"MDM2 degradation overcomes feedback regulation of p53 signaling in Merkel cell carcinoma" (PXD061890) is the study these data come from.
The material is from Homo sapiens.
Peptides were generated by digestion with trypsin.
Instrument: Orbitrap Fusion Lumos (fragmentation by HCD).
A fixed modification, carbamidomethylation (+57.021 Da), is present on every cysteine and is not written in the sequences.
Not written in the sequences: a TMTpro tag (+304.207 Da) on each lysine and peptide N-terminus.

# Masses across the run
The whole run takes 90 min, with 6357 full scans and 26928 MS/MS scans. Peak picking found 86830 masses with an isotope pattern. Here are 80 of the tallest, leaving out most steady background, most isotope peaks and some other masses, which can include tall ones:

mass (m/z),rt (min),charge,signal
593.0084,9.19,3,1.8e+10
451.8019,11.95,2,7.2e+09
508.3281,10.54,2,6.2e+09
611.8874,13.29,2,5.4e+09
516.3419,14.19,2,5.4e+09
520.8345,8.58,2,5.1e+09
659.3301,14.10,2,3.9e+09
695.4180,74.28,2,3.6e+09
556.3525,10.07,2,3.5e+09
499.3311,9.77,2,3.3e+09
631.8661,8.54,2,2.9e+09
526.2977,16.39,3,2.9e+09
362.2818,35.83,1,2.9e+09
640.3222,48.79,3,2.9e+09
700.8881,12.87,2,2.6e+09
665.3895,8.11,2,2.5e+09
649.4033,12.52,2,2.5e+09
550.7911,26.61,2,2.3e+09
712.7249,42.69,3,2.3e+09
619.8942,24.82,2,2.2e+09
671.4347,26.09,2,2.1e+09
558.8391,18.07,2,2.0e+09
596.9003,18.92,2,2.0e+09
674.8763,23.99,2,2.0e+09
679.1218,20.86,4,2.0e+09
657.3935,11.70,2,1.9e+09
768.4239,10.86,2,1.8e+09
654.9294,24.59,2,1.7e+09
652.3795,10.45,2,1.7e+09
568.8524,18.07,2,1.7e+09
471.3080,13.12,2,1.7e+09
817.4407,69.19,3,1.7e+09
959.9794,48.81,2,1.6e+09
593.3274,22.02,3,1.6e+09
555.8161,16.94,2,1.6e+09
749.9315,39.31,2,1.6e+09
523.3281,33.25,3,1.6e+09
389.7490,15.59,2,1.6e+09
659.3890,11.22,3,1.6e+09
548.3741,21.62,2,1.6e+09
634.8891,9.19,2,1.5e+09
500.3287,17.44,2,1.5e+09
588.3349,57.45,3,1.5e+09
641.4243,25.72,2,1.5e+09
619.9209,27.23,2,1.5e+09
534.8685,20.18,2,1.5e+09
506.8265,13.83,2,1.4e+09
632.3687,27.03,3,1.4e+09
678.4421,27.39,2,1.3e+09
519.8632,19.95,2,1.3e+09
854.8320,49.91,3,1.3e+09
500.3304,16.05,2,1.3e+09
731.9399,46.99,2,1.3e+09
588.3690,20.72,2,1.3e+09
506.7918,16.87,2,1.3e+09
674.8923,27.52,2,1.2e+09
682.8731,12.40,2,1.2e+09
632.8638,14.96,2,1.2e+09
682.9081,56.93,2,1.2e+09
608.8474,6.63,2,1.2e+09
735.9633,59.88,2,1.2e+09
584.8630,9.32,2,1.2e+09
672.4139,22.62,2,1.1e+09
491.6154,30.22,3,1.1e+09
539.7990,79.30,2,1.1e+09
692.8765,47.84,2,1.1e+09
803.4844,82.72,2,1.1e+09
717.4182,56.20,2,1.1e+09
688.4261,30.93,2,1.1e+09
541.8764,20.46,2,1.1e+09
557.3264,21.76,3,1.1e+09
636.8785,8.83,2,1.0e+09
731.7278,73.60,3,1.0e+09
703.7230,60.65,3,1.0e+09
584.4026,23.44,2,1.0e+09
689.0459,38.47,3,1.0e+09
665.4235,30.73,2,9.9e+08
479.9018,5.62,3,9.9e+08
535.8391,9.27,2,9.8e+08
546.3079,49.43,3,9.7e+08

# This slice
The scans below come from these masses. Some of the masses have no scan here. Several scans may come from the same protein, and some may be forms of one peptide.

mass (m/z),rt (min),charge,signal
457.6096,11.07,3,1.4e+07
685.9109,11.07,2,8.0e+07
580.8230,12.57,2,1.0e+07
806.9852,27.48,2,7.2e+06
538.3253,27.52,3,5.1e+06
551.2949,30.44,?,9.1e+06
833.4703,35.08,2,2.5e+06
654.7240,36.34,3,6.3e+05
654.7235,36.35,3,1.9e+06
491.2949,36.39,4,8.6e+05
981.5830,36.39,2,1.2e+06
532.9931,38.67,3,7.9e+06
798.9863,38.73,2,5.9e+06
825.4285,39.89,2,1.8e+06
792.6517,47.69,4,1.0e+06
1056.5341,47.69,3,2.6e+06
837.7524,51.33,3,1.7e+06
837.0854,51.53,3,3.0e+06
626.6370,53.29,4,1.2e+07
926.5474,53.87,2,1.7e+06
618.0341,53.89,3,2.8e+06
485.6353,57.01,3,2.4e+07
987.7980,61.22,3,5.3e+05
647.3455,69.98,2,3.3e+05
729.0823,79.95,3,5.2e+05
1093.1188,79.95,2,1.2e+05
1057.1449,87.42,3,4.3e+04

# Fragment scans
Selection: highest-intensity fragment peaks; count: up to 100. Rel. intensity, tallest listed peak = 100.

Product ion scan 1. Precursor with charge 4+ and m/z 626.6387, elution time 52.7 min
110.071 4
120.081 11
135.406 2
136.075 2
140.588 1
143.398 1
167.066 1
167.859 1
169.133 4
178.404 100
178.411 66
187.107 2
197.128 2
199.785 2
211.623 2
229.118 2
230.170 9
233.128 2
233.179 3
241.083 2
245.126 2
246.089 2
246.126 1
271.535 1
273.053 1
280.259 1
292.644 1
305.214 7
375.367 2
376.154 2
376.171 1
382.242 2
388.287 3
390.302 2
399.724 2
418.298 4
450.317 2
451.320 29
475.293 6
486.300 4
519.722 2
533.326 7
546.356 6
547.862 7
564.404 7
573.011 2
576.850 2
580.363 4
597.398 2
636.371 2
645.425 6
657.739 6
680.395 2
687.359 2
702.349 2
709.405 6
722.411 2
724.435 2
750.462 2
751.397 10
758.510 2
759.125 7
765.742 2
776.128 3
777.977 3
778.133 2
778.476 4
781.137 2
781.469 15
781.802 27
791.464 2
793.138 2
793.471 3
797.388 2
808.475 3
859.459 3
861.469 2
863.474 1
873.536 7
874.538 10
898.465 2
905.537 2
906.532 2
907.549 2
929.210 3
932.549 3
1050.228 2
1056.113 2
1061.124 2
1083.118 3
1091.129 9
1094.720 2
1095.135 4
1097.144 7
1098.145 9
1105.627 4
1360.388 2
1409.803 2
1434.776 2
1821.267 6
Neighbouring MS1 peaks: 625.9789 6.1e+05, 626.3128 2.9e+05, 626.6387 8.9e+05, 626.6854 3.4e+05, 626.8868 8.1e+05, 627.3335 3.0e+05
Possible identities:
* LDFLRPYTVPNKK (98%)
Source protein: Proteasome subunit beta type-7 (PSMB7, Q99436)
Peak labels: 451.320 y1 | 120.081 immonium F | 533.326 b2 | 305.214 tag ion | 547.862 y4++ | 657.739 y11+++ | 475.293 b5++ | 418.298 b1 | 778.476 y8++ 13C | 932.549 b5-NH3 | 777.977 y8++ | 793.471 b4 | 1094.720 y4 | 1409.803 b9 | 390.302 a1 | 597.398 y5++ | 680.395 b3 | 136.075 immonium Y

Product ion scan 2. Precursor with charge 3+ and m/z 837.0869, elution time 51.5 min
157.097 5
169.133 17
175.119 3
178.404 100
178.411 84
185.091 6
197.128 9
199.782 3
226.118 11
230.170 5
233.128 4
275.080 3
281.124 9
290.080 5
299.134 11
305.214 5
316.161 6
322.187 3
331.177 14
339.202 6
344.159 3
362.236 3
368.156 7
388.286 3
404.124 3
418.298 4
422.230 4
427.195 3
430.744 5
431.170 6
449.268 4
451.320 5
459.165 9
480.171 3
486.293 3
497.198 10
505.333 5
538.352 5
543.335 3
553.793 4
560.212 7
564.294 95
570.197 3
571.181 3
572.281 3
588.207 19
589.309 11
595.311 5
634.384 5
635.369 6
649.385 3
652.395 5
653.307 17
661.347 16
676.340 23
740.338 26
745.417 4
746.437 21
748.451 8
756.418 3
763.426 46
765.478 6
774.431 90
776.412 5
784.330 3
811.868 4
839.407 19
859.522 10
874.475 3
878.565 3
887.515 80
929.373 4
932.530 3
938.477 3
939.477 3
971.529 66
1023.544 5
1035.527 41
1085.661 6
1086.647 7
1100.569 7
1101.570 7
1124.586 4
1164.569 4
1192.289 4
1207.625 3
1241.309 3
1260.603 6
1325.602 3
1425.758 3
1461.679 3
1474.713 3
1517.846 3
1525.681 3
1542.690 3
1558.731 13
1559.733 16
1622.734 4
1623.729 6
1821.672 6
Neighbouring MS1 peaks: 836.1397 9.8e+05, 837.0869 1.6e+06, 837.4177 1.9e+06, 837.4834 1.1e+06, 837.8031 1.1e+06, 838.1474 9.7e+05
Possible identities:
* GSDPLLPSNCEPVVSPSM(ox)FR (99%)
Source protein: mRNA (2'-O-methyladenosine-N(6)-)-methyltransferase (PCIF1, Q9H4Z3)
Peak labels: 564.294 b3 | 774.431 b5 | 887.515 b6 | 971.529 y9-CH4SO | 1035.527 y9 | 740.338 y6 | 676.340 y6-CH4SO | 746.437 a5 | 839.407 y7 | 588.207 int. PSNCE | 653.307 y5 | 1559.733 y14-CH4SO 13C | 661.347 b4 | 1558.731 y14-CH4SO | 589.309 y5-CH4SO | 299.134 int. PSN | 859.522 a6 | 281.124 int. PSN-H2O | 459.165 int. PSNC | 1101.570 y10-CH4SO 13C | 1100.569 y10-CH4SO | 1623.729 y14 13C | 1260.603 y11-CH4SO | 305.214 tag ion | 1164.569 y10 | 449.268 b2 | 811.868 y14++ | 1622.734 y14 | 362.236 b1 | 939.477 y8 13C | 175.119 y1 | 874.475 y8-CH4SO | 404.124 int. NCE | 1525.681 y13 | 322.187 y2 | 1461.679 y13-CH4SO | 756.418 b5-H2O | 938.477 y8 | 1474.713 b11

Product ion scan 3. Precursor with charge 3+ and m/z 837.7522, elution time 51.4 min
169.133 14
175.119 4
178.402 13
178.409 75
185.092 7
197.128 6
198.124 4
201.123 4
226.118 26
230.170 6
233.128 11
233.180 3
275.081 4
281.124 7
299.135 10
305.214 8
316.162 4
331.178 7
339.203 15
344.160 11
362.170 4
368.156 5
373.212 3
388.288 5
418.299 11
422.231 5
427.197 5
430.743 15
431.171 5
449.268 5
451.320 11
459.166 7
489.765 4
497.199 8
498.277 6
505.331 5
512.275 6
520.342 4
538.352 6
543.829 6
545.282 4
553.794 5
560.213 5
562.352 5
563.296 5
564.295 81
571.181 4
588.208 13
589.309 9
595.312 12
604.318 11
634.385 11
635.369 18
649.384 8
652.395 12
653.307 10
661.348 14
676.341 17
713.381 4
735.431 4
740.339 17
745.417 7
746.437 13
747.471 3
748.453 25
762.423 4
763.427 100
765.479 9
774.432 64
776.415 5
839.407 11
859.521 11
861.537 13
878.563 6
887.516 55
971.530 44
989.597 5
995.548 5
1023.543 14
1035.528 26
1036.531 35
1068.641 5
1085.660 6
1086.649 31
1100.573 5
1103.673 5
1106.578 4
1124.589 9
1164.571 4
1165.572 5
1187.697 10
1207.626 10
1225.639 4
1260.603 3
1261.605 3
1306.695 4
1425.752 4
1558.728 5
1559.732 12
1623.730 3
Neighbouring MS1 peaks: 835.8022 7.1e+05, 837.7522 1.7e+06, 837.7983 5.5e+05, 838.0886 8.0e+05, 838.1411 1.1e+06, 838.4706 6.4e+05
Possible identities:
* GSDPLLPSNCEPVVSPSM(ox)FR selected as M+2 (95%)
Source protein: mRNA (2'-O-methyladenosine-N(6)-)-methyltransferase (PCIF1, Q9H4Z3)
Peak labels: 564.295 b3 | 774.432 b5 | 887.516 b6 | 971.530 y9-CH4SO | 1036.531 y9 13C | 1035.528 y9 | 740.339 y6 | 676.341 y6-CH4SO | 661.348 b4 | 588.208 int. PSNCE | 746.437 a5 | 1559.732 y14-CH4SO 13C | 839.407 y7 | 859.521 a6 | 653.307 y5 | 299.135 int. PSN | 589.309 y5-CH4SO | 305.214 tag ion | 459.166 int. PSNC | 281.124 int. PSN-H2O | 449.268 b2 | 1558.728 y14-CH4SO | 1100.573 y10-CH4SO | 1165.572 y10 13C | 1164.571 y10 | 175.119 y1 | 1261.605 y11-CH4SO 13C | 1260.603 y11-CH4SO

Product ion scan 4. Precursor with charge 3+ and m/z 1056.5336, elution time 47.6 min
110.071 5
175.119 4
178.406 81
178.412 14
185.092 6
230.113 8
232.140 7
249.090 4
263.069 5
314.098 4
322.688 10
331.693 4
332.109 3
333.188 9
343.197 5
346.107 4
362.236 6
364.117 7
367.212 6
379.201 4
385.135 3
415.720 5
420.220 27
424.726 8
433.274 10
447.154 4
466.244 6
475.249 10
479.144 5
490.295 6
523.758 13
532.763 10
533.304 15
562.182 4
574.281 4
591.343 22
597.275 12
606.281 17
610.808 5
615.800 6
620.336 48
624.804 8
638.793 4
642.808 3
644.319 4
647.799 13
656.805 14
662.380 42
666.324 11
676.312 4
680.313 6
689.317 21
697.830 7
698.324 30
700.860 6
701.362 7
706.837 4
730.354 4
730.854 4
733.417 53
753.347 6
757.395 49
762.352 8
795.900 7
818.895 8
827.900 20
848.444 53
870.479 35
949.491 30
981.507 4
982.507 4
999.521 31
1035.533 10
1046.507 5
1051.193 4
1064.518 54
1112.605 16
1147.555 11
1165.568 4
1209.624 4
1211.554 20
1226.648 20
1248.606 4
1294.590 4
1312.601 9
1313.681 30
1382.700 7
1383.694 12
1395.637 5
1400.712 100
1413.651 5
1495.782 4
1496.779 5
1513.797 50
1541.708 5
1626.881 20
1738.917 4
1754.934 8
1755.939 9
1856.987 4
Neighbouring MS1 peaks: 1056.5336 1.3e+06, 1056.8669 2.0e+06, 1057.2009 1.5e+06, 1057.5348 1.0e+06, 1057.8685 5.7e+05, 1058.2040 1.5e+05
Possible identities:
* GAGTAADTDM(ox)TTQLISSNLELHSLSTGR (99%)
Source protein: Proteasome subunit beta type-7 (PSMB7, Q99436)
Peak labels: 1400.712 y13 | 1064.518 b9 | 848.444 b7 | 733.417 b6 | 1513.797 y14 | 757.395 y7 | 620.336 y6 | 662.380 b5 | 870.479 y8 | 999.521 y9 | 1313.681 y12 | 949.491 b8 | 420.220 y4 | 591.343 b4 | 1211.554 b10 | 1626.881 y15 | 1226.648 y11 | 1112.605 y10 | 533.304 y5 | 1383.694 y13-NH3 | 1147.555 b10-CH4SO | 433.274 b2 | 1312.601 b11 | 1755.939 y16 13C | 333.188 y3 | 230.113 int. TQ | 1754.934 y16 | 1382.700 y13-H2O | 232.140 y2 | 364.117 int. TDM(ox) | 701.362 y13++ 13C | 490.295 b3 | 700.860 y13++ | 362.236 b1 | 1395.637 b12-H2O | 110.071 immonium H | 343.197 int. TQL | 1413.651 b12 | 1496.779 y14-NH3 | 1046.507 b9-H2O | 263.069 int. DM(ox) | 1541.708 b13 | 479.144 int. DTDM(ox) | 249.090 int. M(ox)T | 175.119 y1 | 1209.624 y11-NH3 | 346.107 int. TDM(ox)-H2O | 1248.606 b11-CH4SO | 982.507 y9-H2O 13C | 314.098 int. DTD-H2O | 1495.782 y14-H2O | 981.507 y9-H2O | 1294.590 b11-H2O | 379.201 y7++ | 332.109 int. DTD

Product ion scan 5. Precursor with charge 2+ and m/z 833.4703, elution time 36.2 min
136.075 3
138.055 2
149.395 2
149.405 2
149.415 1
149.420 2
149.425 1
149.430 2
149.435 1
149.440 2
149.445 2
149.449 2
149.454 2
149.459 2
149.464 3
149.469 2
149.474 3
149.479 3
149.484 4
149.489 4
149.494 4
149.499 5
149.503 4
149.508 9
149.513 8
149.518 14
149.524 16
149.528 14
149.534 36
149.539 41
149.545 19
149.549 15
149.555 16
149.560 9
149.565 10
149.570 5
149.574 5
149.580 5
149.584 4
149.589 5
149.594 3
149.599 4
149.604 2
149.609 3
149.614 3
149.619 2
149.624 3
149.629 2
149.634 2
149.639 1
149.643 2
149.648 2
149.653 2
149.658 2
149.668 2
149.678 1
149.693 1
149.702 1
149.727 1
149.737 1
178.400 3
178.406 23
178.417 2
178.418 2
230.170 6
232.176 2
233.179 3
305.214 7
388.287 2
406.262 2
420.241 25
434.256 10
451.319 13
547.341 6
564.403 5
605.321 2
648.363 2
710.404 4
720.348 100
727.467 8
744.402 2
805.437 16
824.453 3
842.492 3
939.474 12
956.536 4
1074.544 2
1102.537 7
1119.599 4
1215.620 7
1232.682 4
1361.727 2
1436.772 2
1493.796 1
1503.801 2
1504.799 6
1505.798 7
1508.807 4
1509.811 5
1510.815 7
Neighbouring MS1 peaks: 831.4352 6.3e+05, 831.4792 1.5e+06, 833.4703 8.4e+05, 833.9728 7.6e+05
Possible identities:
* ELYNDYLK (90%)
Source protein: Unhealthy ribosome biogenesis protein 2 homolog (URB2, Q14146)
Peak labels: 451.319 y1 | 939.474 b5 | 434.256 b1 | 727.467 y3 | 1102.537 b6 | 1215.620 b7 | 305.214 tag ion | 547.341 b2 | 564.403 y2 | 710.404 b3 | 956.536 y5 | 1119.599 y6 | 1232.682 y7 | 842.492 y4 | 824.453 b4 | 136.075 immonium Y | 1074.544 a6 | 406.262 a1

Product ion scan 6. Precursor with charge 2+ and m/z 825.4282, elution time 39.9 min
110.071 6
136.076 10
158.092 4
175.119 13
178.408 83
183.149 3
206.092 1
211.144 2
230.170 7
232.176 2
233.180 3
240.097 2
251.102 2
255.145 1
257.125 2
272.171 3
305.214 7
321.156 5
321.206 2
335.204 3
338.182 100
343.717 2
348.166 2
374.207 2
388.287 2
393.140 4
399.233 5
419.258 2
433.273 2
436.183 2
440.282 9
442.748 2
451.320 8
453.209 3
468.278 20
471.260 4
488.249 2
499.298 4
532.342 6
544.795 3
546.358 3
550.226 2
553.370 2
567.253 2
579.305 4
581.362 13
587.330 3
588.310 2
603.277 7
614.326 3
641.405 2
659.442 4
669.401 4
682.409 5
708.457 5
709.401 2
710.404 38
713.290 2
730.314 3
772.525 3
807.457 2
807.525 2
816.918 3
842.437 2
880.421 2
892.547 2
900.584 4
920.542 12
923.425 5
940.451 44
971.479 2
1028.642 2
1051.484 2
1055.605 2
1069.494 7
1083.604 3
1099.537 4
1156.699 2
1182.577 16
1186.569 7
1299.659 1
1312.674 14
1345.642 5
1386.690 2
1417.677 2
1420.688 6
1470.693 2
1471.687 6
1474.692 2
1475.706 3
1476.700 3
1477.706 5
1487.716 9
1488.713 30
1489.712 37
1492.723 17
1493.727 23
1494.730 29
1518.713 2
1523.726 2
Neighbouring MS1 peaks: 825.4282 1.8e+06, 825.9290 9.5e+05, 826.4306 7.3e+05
Possible identities:
* YLEPLYNDYR (99%)
Source protein: Pre-mRNA-splicing factor 38A (PRPF38A, Q8NAV1)
Peak labels: 338.182 y2 | 940.451 y7 | 710.404 b3 | 468.278 b1 | 1182.577 y9 | 1312.674 b8 | 581.362 b2 | 175.119 y1 | 920.542 b5 | 136.076 immonium Y | 440.282 a1 | 603.277 int. PLYND | 305.214 tag ion | 1069.494 y8 | 923.425 y7-NH3 | 682.409 a3 | 321.156 y2-NH3 | 158.092 y1-NH3 | 393.140 int. YND | 453.209 y3 | 816.918 precursor-NH3++ | 183.149 int. PL-CO | 1083.604 b6 | 730.314 y5 | 807.457 b4 | 211.144 int. PL | 553.370 a2 | 892.547 a5 | 488.249 int. PLYN | 550.226 y4-NH3 | 374.207 int. PLY | 1051.484 y8-H2O | 1055.605 a6 | 436.183 y3-NH3 | 567.253 y4 | 713.290 y5-NH3

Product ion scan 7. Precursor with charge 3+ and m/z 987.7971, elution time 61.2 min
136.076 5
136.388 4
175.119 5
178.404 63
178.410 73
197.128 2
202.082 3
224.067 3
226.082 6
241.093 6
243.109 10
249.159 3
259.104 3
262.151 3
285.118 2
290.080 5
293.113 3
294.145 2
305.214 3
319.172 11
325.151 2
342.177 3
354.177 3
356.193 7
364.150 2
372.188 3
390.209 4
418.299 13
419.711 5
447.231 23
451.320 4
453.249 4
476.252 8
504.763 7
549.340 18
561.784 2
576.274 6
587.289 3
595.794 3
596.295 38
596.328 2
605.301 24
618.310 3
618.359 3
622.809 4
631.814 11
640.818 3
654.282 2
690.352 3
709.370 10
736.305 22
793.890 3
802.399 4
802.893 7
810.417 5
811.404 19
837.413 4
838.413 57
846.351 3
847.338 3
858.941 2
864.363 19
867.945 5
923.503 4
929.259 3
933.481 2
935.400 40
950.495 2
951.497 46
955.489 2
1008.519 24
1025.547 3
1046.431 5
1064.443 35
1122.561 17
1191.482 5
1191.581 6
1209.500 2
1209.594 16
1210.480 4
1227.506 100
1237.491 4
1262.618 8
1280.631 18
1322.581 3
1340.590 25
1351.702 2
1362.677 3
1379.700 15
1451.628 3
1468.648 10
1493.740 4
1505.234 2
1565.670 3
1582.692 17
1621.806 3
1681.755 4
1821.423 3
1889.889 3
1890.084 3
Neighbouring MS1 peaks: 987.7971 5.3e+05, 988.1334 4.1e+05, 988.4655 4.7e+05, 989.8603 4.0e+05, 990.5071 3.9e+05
Possible identities:
* LMCELGNSAVNQIYEAQCEGAGSR (99%)
Source protein: Arf-GAP with coiled-coil, ANK repeat and PH domain-containing protein 3 (ACAP3, Q96P50)
Peak labels: 1227.506 y11 | 838.413 b4 | 951.497 b5 | 935.400 y9 | 1064.443 y10 | 1340.590 y12 | 1008.519 b6 | 447.231 y5 | 736.305 y7 | 864.363 y8 | 549.340 b2 | 1280.631 b9 | 1122.561 b7 | 1582.692 y14 | 1209.594 b8 | 1379.700 b10 | 418.299 b1 | 319.172 y3 | 709.370 b3 | 1468.648 y13 | 243.109 int. NQ | 1262.618 b9-H2O | 356.193 int. NQI | 576.274 y6 | 1191.581 b8-H2O | 241.093 int. GNS-H2O | 136.076 immonium Y | 175.119 y1 | 290.080 int. CE | 810.417 a4 | 1046.431 y10-H2O | 1493.740 b11 | 1681.755 y15 | 923.503 a5 | 390.209 y4 | 1210.480 y11-NH3 | 1451.628 y13-NH3 | 846.351 y8-H2O | 1565.670 y14-NH3 | 372.188 int. LGNS | 847.338 y8-NH3 | 1362.677 b10-NH3 | 202.082 int. NS | 1322.581 y12-H2O | 1621.806 b12 | 342.177 int. VNQ | 293.113 int. YE | 262.151 y2 | 259.104 int. GNS | 305.214 tag ion | 1351.702 a10 | 1209.500 y11-H2O | 364.150 int. YEA | 933.481 b5-H2O

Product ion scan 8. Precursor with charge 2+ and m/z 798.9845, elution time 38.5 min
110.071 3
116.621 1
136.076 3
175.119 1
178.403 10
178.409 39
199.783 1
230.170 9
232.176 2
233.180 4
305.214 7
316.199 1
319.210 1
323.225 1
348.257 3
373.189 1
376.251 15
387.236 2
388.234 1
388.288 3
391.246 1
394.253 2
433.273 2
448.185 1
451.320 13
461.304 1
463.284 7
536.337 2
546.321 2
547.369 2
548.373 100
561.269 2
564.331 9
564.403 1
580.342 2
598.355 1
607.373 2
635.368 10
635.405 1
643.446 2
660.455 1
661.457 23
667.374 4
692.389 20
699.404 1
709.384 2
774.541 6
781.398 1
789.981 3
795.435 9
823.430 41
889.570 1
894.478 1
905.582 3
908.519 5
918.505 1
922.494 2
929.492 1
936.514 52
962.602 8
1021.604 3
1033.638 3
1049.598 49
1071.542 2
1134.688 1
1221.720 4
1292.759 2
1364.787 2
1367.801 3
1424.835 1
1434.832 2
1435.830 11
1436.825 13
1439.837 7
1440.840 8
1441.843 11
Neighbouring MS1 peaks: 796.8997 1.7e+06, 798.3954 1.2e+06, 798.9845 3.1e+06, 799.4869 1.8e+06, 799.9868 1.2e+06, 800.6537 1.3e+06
Possible identities:
* ASTAGMILPK (99%)
Source protein: Motor neuron and pancreas homeobox protein 1 (MNX1, P50219)
Peak labels: 548.373 y2 | 936.514 b7 | 1049.598 b8 | 823.430 b6 | 661.457 y3 | 692.389 b5 | 376.251 b1 | 451.320 y1 | 635.368 b4 | 564.331 b3 | 795.435 a6 | 962.602 y6 | 305.214 tag ion | 463.284 b2 | 774.541 y4 | 908.519 a7 | 1221.720 y9 | 789.981 precursor-H2O++ | 1033.638 y7 | 905.582 y5 | 348.257 a1 | 1021.604 a8 | 607.373 a4 | 536.337 a3 | 546.321 b3-H2O | 643.446 y3-H2O | 1134.688 y8 | 918.505 b7-H2O | 373.189 int. AGMI

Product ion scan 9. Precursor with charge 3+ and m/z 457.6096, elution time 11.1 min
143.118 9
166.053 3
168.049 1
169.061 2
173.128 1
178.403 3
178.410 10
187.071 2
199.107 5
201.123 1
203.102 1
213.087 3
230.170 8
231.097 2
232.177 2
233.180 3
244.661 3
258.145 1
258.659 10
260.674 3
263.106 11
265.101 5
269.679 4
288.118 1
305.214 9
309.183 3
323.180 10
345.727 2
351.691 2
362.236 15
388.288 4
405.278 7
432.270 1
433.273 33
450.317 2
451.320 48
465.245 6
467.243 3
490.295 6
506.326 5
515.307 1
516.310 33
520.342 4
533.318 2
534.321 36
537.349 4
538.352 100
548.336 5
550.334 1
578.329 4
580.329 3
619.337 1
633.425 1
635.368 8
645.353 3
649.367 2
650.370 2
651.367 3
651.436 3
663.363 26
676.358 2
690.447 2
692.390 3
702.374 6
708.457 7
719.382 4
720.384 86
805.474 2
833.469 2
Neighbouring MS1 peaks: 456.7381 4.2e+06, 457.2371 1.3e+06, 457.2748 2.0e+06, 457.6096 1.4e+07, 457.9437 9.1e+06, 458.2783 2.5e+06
Possible identities:
* GATEGLSK (99%)
Source protein: Cleavage and polyadenylation specificity factor subunit 1 (CPSF1, Q10570)
Peak labels: 538.352 y2 | 720.384 b5 | 451.320 y1 | 534.321 b3 | 516.310 b3-H2O | 433.273 b2 | 663.363 b4 | 362.236 b1 | 305.214 tag ion | 635.368 a4 | 405.278 a2 | 708.457 y4 | 702.374 b5-H2O | 506.326 a3 | 269.679 y2++ | 520.342 y2-H2O | 651.436 y3 | 645.353 b4-H2O | 692.390 a5 | 260.674 y2-H2O++ | 213.087 int. TE-H2O | 805.474 a6 | 833.469 b6 | 690.447 y4-H2O | 187.071 int. EG | 231.097 int. TE | 345.727 y4-H2O++ | 169.061 int. EG-H2O | 258.145 int. GLS | 201.123 int. LS | 633.425 y3-H2O | 288.118 int. TEG | 203.102 int. TE-CO | 173.128 int. LS-CO

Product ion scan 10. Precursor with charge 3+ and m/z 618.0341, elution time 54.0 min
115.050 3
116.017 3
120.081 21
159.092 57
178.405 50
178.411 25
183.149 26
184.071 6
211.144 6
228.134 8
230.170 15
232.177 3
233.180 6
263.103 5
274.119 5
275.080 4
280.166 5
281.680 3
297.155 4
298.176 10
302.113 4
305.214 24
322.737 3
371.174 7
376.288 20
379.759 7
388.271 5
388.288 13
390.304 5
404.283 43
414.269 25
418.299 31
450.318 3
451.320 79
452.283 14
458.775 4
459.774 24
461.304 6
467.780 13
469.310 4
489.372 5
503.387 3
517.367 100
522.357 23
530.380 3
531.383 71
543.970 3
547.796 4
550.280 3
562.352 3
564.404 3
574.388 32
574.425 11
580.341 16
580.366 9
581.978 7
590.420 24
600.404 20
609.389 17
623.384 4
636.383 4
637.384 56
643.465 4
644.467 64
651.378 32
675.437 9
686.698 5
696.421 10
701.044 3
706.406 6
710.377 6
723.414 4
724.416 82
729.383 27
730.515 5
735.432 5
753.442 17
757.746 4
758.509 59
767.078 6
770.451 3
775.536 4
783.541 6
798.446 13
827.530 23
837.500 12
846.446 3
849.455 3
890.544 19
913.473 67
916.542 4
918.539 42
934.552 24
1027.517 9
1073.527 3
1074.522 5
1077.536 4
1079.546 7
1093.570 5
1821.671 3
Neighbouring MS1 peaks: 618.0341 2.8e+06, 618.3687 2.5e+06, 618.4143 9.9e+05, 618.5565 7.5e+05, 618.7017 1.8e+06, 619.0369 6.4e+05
Possible identities:
* LLLNCPLSGEK (99%)
Source protein: Unhealthy ribosome biogenesis protein 2 homolog (URB2, Q14146)
Peak labels: 724.416 y4 | 451.320 y1 | 531.383 b2 | 644.467 b3 | 758.509 b4 | 637.384 y3 | 918.539 b5 | 418.299 b1 | 934.552 y6 | 305.214 tag ion | 890.544 a5 | 467.780 y6++ | 837.500 y5 | 298.176 int. PLS | 580.366 y2 | 371.174 int. CPL | 706.406 y4-H2O | 730.515 a4 | 390.304 a1 | 280.166 int. PLS-H2O | 916.542 y6-H2O | 458.775 y6-H2O++ | 547.796 y7++ | 562.352 y2-H2O | 281.680 y2-H2O++ | 503.387 a2
Probably co-isolated: FQAFDWGSSAK [z=3] - 522.357 y2 | 580.341 b2 | 609.389 y3 | 651.378 b3 | 696.421 y4 | 753.442 y5 | 798.446 b4 | 913.473 b5

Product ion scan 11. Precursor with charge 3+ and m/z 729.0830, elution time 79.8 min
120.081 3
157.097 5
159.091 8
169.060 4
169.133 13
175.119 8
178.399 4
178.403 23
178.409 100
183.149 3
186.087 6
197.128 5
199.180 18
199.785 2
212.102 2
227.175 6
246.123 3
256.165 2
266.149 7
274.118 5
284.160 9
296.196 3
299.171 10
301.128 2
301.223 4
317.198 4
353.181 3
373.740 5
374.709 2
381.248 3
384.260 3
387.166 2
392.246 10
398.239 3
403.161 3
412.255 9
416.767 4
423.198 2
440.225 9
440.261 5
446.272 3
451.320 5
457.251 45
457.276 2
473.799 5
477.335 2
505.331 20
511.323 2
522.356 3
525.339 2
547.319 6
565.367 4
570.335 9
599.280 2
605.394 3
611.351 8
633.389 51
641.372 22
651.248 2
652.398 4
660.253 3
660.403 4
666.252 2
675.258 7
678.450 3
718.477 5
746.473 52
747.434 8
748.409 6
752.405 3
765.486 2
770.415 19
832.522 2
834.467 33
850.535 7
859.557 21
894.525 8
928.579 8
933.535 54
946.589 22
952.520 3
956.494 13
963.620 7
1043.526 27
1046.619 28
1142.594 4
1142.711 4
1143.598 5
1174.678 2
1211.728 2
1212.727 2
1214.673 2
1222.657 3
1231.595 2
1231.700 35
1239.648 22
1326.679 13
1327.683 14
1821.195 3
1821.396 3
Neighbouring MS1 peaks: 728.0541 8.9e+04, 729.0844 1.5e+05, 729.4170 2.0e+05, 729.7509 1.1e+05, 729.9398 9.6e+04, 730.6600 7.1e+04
Possible identities:
* SIQLISPVSWEAIPNAR (99%)
Source protein: Cleavage and polyadenylation specificity factor subunit 1 (CPSF1, Q10570)
Peak labels: 746.473 b4 | 633.389 b3 | 457.251 y4 | 1043.526 y9 | 946.589 b6 | 1239.648 y11 | 641.372 y6 | 859.557 b5 | 505.331 b2 | 770.415 y7 | 199.180 int. LI-CO | 1327.683 y12 13C | 956.494 y8 | 169.133 int. PV-CO | 1326.679 y12 | 392.246 b1 | 440.225 y4-NH3 | 570.335 y5 | 284.160 int. SPV | 175.119 y1 | 159.091 immonium W | 928.579 b6-H2O | 266.149 int. SPV-H2O | 186.087 int. NA | 227.175 int. LI | 718.477 a4 | 197.128 int. PV | 1143.598 y10 13C | 274.118 int. SW | 1142.594 y10 | 1142.711 b8 | 605.394 a3 | 246.123 int. SW-CO | 403.161 int. SWE | 752.405 y7-H2O | 1212.727 b9-H2O 13C | 599.280 int. PVSWE | 477.335 a2 | 212.102 int. PN | 1211.728 b9-H2O | 387.166 int. WEA

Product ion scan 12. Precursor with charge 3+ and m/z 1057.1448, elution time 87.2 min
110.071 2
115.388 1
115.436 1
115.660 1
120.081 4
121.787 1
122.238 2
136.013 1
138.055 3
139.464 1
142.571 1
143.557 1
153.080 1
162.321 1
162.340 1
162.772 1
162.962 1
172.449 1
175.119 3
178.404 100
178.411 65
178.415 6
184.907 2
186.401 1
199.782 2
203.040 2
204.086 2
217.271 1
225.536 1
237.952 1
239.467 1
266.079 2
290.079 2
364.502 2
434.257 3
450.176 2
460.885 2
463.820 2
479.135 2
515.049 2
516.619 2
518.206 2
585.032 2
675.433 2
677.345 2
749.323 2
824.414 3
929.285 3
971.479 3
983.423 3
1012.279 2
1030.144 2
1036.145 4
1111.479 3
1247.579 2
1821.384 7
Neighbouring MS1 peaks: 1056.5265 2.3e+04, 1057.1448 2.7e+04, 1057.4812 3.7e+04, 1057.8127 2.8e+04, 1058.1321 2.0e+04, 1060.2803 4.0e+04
Possible identities:
* EQDFFFELDAM(ox)DHLQSFIADCDR (90%)
Source protein: Putative RNA-binding protein Luc7-like 2 (LUC7L2, Q9Y383)
Peak labels: 120.081 immonium F | 1111.479 y9 | 175.119 y1 | 434.257 b1 | 971.479 b5 | 824.414 b4 | 983.423 y8 | 1247.579 b7 | 450.176 y3 | 749.323 y6 | 677.345 b3 | 110.071 immonium H

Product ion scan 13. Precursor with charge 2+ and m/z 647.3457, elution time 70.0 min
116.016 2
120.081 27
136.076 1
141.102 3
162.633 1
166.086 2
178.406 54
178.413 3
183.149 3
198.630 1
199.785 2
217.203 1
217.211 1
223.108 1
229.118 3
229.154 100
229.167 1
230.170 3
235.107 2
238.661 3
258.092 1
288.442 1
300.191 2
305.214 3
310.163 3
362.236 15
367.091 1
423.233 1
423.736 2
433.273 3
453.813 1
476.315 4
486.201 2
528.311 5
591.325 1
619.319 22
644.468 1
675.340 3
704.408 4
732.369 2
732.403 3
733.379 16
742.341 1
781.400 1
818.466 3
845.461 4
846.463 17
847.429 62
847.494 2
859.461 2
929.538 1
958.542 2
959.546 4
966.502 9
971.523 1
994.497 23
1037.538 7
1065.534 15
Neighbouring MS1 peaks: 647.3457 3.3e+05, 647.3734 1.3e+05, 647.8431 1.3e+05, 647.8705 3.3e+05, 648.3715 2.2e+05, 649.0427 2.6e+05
Possible identities:
* GPCLDFAPL (99%)
Source protein: mRNA (2'-O-methyladenosine-N(6)-)-methyltransferase (PCIF1, Q9H4Z3)
Peak labels: 229.154 y2 | 847.429 b5 | 120.081 immonium F | 994.497 b6 | 619.319 b3 | 1065.534 b7 | 362.236 b1 | 966.502 a6 | 1037.538 a7 | 704.408 a4 | 305.214 tag ion | 732.403 b4 | 229.118 int. LD | 300.191 y3 | 486.201 int. PCLD | 591.325 a3 | 258.092 int. PC

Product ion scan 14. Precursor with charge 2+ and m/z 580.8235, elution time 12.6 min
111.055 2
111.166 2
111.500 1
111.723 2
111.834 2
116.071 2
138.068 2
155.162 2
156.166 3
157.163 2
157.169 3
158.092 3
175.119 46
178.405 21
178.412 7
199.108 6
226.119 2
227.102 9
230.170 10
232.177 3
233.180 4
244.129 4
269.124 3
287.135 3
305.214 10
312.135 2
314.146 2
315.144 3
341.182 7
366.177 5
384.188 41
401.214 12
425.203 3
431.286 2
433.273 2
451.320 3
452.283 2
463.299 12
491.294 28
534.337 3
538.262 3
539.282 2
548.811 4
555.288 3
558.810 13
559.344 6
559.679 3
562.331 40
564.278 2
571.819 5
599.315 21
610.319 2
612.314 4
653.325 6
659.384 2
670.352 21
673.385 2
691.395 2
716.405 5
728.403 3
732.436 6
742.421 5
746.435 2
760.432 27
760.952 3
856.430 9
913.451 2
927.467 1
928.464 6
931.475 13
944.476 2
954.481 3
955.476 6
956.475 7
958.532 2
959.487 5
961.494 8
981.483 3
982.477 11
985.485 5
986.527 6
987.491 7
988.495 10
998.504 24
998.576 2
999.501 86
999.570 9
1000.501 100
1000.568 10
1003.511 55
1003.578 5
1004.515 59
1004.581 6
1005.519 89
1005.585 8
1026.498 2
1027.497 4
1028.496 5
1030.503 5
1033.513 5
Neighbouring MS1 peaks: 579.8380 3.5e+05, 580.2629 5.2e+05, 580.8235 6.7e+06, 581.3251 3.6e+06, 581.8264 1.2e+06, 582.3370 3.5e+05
Possible identities:
* WAPTPER (98%)
Source protein: mRNA (2'-O-methyladenosine-N(6)-)-methyltransferase (PCIF1, Q9H4Z3)
Peak labels: 175.119 y1 | 384.188 y3-NH3 | 562.331 b2 | 491.294 b1 | 760.432 b4 | 670.352 y6 | 599.315 y5 | 401.214 y3 | 463.299 a1 | 305.214 tag ion | 653.325 y6-NH3 | 986.527 b6 | 732.436 a4 | 742.421 b4-H2O | 571.819 precursor-H2O++ | 534.337 a2 | 158.092 y1-NH3 | 287.135 y2-NH3 | 425.203 int. PTPE | 659.384 b3 | 958.532 a6

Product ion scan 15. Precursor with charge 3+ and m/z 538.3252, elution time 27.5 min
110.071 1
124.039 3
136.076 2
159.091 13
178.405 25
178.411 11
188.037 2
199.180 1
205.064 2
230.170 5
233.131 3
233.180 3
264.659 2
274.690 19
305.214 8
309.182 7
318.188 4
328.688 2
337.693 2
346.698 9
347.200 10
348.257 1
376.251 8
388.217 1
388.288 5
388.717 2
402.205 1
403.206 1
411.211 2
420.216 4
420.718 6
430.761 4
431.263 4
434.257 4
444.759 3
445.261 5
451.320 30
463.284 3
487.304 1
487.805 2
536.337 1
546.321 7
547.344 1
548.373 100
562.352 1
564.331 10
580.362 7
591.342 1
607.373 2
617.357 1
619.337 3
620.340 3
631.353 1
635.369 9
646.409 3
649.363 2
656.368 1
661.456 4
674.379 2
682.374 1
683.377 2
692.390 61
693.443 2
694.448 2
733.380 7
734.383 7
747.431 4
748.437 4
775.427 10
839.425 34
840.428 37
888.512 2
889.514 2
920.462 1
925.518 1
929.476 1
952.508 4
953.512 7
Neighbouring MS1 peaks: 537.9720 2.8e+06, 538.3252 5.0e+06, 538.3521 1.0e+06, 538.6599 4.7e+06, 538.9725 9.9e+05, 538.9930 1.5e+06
Against scan 8, this peptide measures about 16.00 Da heavier. Recurring here: scan 8's b1, b2, b3, b4, b5, y1, y2 and y3. Shifted by that mass: scan 8's b6 to 839.425, b7 to 952.508.
Possible identities:
* ASTAGM(ox)ILPK (99%)
Source protein: Motor neuron and pancreas homeobox protein 1 (MNX1, P50219)
Peak labels: 548.373 y2 | 692.390 b5 | 839.425 b6 | 451.320 y1 | 274.690 y2++ | 564.331 b3 | 775.427 b6-CH4SO | 635.369 b4 | 305.214 tag ion | 376.251 b1 | 546.321 b3-H2O | 661.456 y3 | 952.508 b7 | 463.284 b2 | 674.379 b5-H2O | 205.064 int. GM(ox) | 888.512 b7-CH4SO | 607.373 a4 | 348.257 a1 | 617.357 b4-H2O | 536.337 a3

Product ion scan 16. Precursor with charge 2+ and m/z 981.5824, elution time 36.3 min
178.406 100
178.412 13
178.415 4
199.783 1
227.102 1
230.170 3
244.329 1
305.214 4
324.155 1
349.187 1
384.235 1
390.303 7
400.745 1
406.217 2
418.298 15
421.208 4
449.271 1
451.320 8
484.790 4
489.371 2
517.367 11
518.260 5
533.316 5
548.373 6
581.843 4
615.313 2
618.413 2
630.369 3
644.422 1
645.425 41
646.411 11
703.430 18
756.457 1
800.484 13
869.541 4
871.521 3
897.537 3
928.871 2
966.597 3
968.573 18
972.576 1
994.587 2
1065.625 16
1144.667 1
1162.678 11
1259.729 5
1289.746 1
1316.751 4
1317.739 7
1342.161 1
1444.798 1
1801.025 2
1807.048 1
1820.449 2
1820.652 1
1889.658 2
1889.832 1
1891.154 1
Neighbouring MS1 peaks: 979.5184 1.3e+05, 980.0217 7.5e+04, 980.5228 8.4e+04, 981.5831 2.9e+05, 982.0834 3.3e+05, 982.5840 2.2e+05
Possible identities:
* LVEGPPPPPEPPK (99%)
Source protein: Large ribosomal subunit protein uL22m (MRPL22, Q9NWU5)
Peak labels: 645.425 y3 | 703.430 b4 | 968.573 y6 | 1065.625 y7 | 418.298 b1 | 800.484 b5 | 1162.678 y8 | 646.411 b3 | 517.367 b2 | 451.320 y1 | 1317.739 b10 | 390.303 a1 | 548.373 y2 | 533.316 y7++ | 518.260 int. PPPPE | 1259.729 y9 | 869.541 a6 | 305.214 tag ion | 484.790 y6++ | 581.843 y8++ | 421.208 int. PPPE | 1316.751 y10 | 897.537 b6 | 871.521 y5 | 630.369 y9++ | 966.597 a7 | 489.371 a2 | 615.313 int. PPPPPE | 618.413 a3 | 994.587 b7 | 324.155 int. PPE | 972.576 precursor-H2O++ | 756.457 y4-H2O | 349.187 int. GPPP | 227.102 int. PE | 1144.667 y8-H2O | 1289.746 a10

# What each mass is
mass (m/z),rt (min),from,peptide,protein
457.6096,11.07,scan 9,GATEGLSK,CPSF1
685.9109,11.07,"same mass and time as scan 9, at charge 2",GATEGLSK,CPSF1
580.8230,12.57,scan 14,WAPTPER,PCIF1
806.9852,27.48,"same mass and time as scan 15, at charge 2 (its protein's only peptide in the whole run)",ASTAGM(ox)ILPK,MNX1 (rests on one peptide)
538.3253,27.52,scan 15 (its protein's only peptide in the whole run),ASTAGM(ox)ILPK,MNX1 (rests on one peptide)
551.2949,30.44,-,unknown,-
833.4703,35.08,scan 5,ELYNDYLK,URB2
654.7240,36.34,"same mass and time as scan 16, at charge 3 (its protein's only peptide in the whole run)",LVEGPPPPPEPPK,MRPL22 (rests on one peptide)
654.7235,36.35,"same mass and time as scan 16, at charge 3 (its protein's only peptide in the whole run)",LVEGPPPPPEPPK,MRPL22 (rests on one peptide)
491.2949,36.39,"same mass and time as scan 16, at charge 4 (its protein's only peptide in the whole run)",LVEGPPPPPEPPK,MRPL22 (rests on one peptide)
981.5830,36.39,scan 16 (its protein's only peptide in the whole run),LVEGPPPPPEPPK,MRPL22 (rests on one peptide)
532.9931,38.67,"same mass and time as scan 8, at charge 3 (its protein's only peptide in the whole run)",ASTAGMILPK,MNX1 (rests on one peptide)
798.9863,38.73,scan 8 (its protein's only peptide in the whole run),ASTAGMILPK,MNX1 (rests on one peptide)
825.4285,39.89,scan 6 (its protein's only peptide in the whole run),YLEPLYNDYR,PRPF38A (rests on one peptide)
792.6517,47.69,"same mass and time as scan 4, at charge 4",GAGTAADTDM(ox)TTQLISSNLELHSLSTGR,PSMB7
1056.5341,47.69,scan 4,GAGTAADTDM(ox)TTQLISSNLELHSLSTGR,PSMB7
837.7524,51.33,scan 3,GSDPLLPSNCEPVVSPSM(ox)FR selected as M+2,PCIF1
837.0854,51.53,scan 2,GSDPLLPSNCEPVVSPSM(ox)FR,PCIF1
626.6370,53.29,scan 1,LDFLRPYTVPNKK,PSMB7
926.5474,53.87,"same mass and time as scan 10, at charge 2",LLLNCPLSGEK,URB2
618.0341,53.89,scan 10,LLLNCPLSGEK,URB2
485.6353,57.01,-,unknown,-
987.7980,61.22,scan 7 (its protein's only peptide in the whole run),LMCELGNSAVNQIYEAQCEGAGSR,ACAP3 (rests on one peptide)
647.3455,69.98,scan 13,GPCLDFAPL,PCIF1
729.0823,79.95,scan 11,SIQLISPVSWEAIPNAR,CPSF1
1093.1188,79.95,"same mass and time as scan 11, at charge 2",SIQLISPVSWEAIPNAR,CPSF1
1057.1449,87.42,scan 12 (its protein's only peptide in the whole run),EQDFFFELDAM(ox)DHLQSFIADCDR,LUC7L2 (rests on one peptide)

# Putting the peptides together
- Scans 1 and 4: 2 peptides of Proteasome subunit beta type-7 (PSMB7, Q99436). These scans cover residues 88-115 and 226-238 of its 277 residues.
- Scans 2, 3, 13 and 14: 3 peptides of mRNA (2'-O-methyladenosine-N(6)-)-methyltransferase (PCIF1, Q9H4Z3). These scans cover residues 246-265, 538-546 and 653-659 of its 704 residues.
- Scans 5 and 10: 2 peptides of Unhealthy ribosome biogenesis protein 2 homolog (URB2, Q14146). These scans cover residues 1276-1286 and 1503-1510 of its 1524 residues.
- Scans 9 and 11: 2 peptides of Cleavage and polyadenylation specificity factor subunit 1 (CPSF1, Q10570). These scans cover residues 1075-1091 and 1318-1325 of its 1443 residues.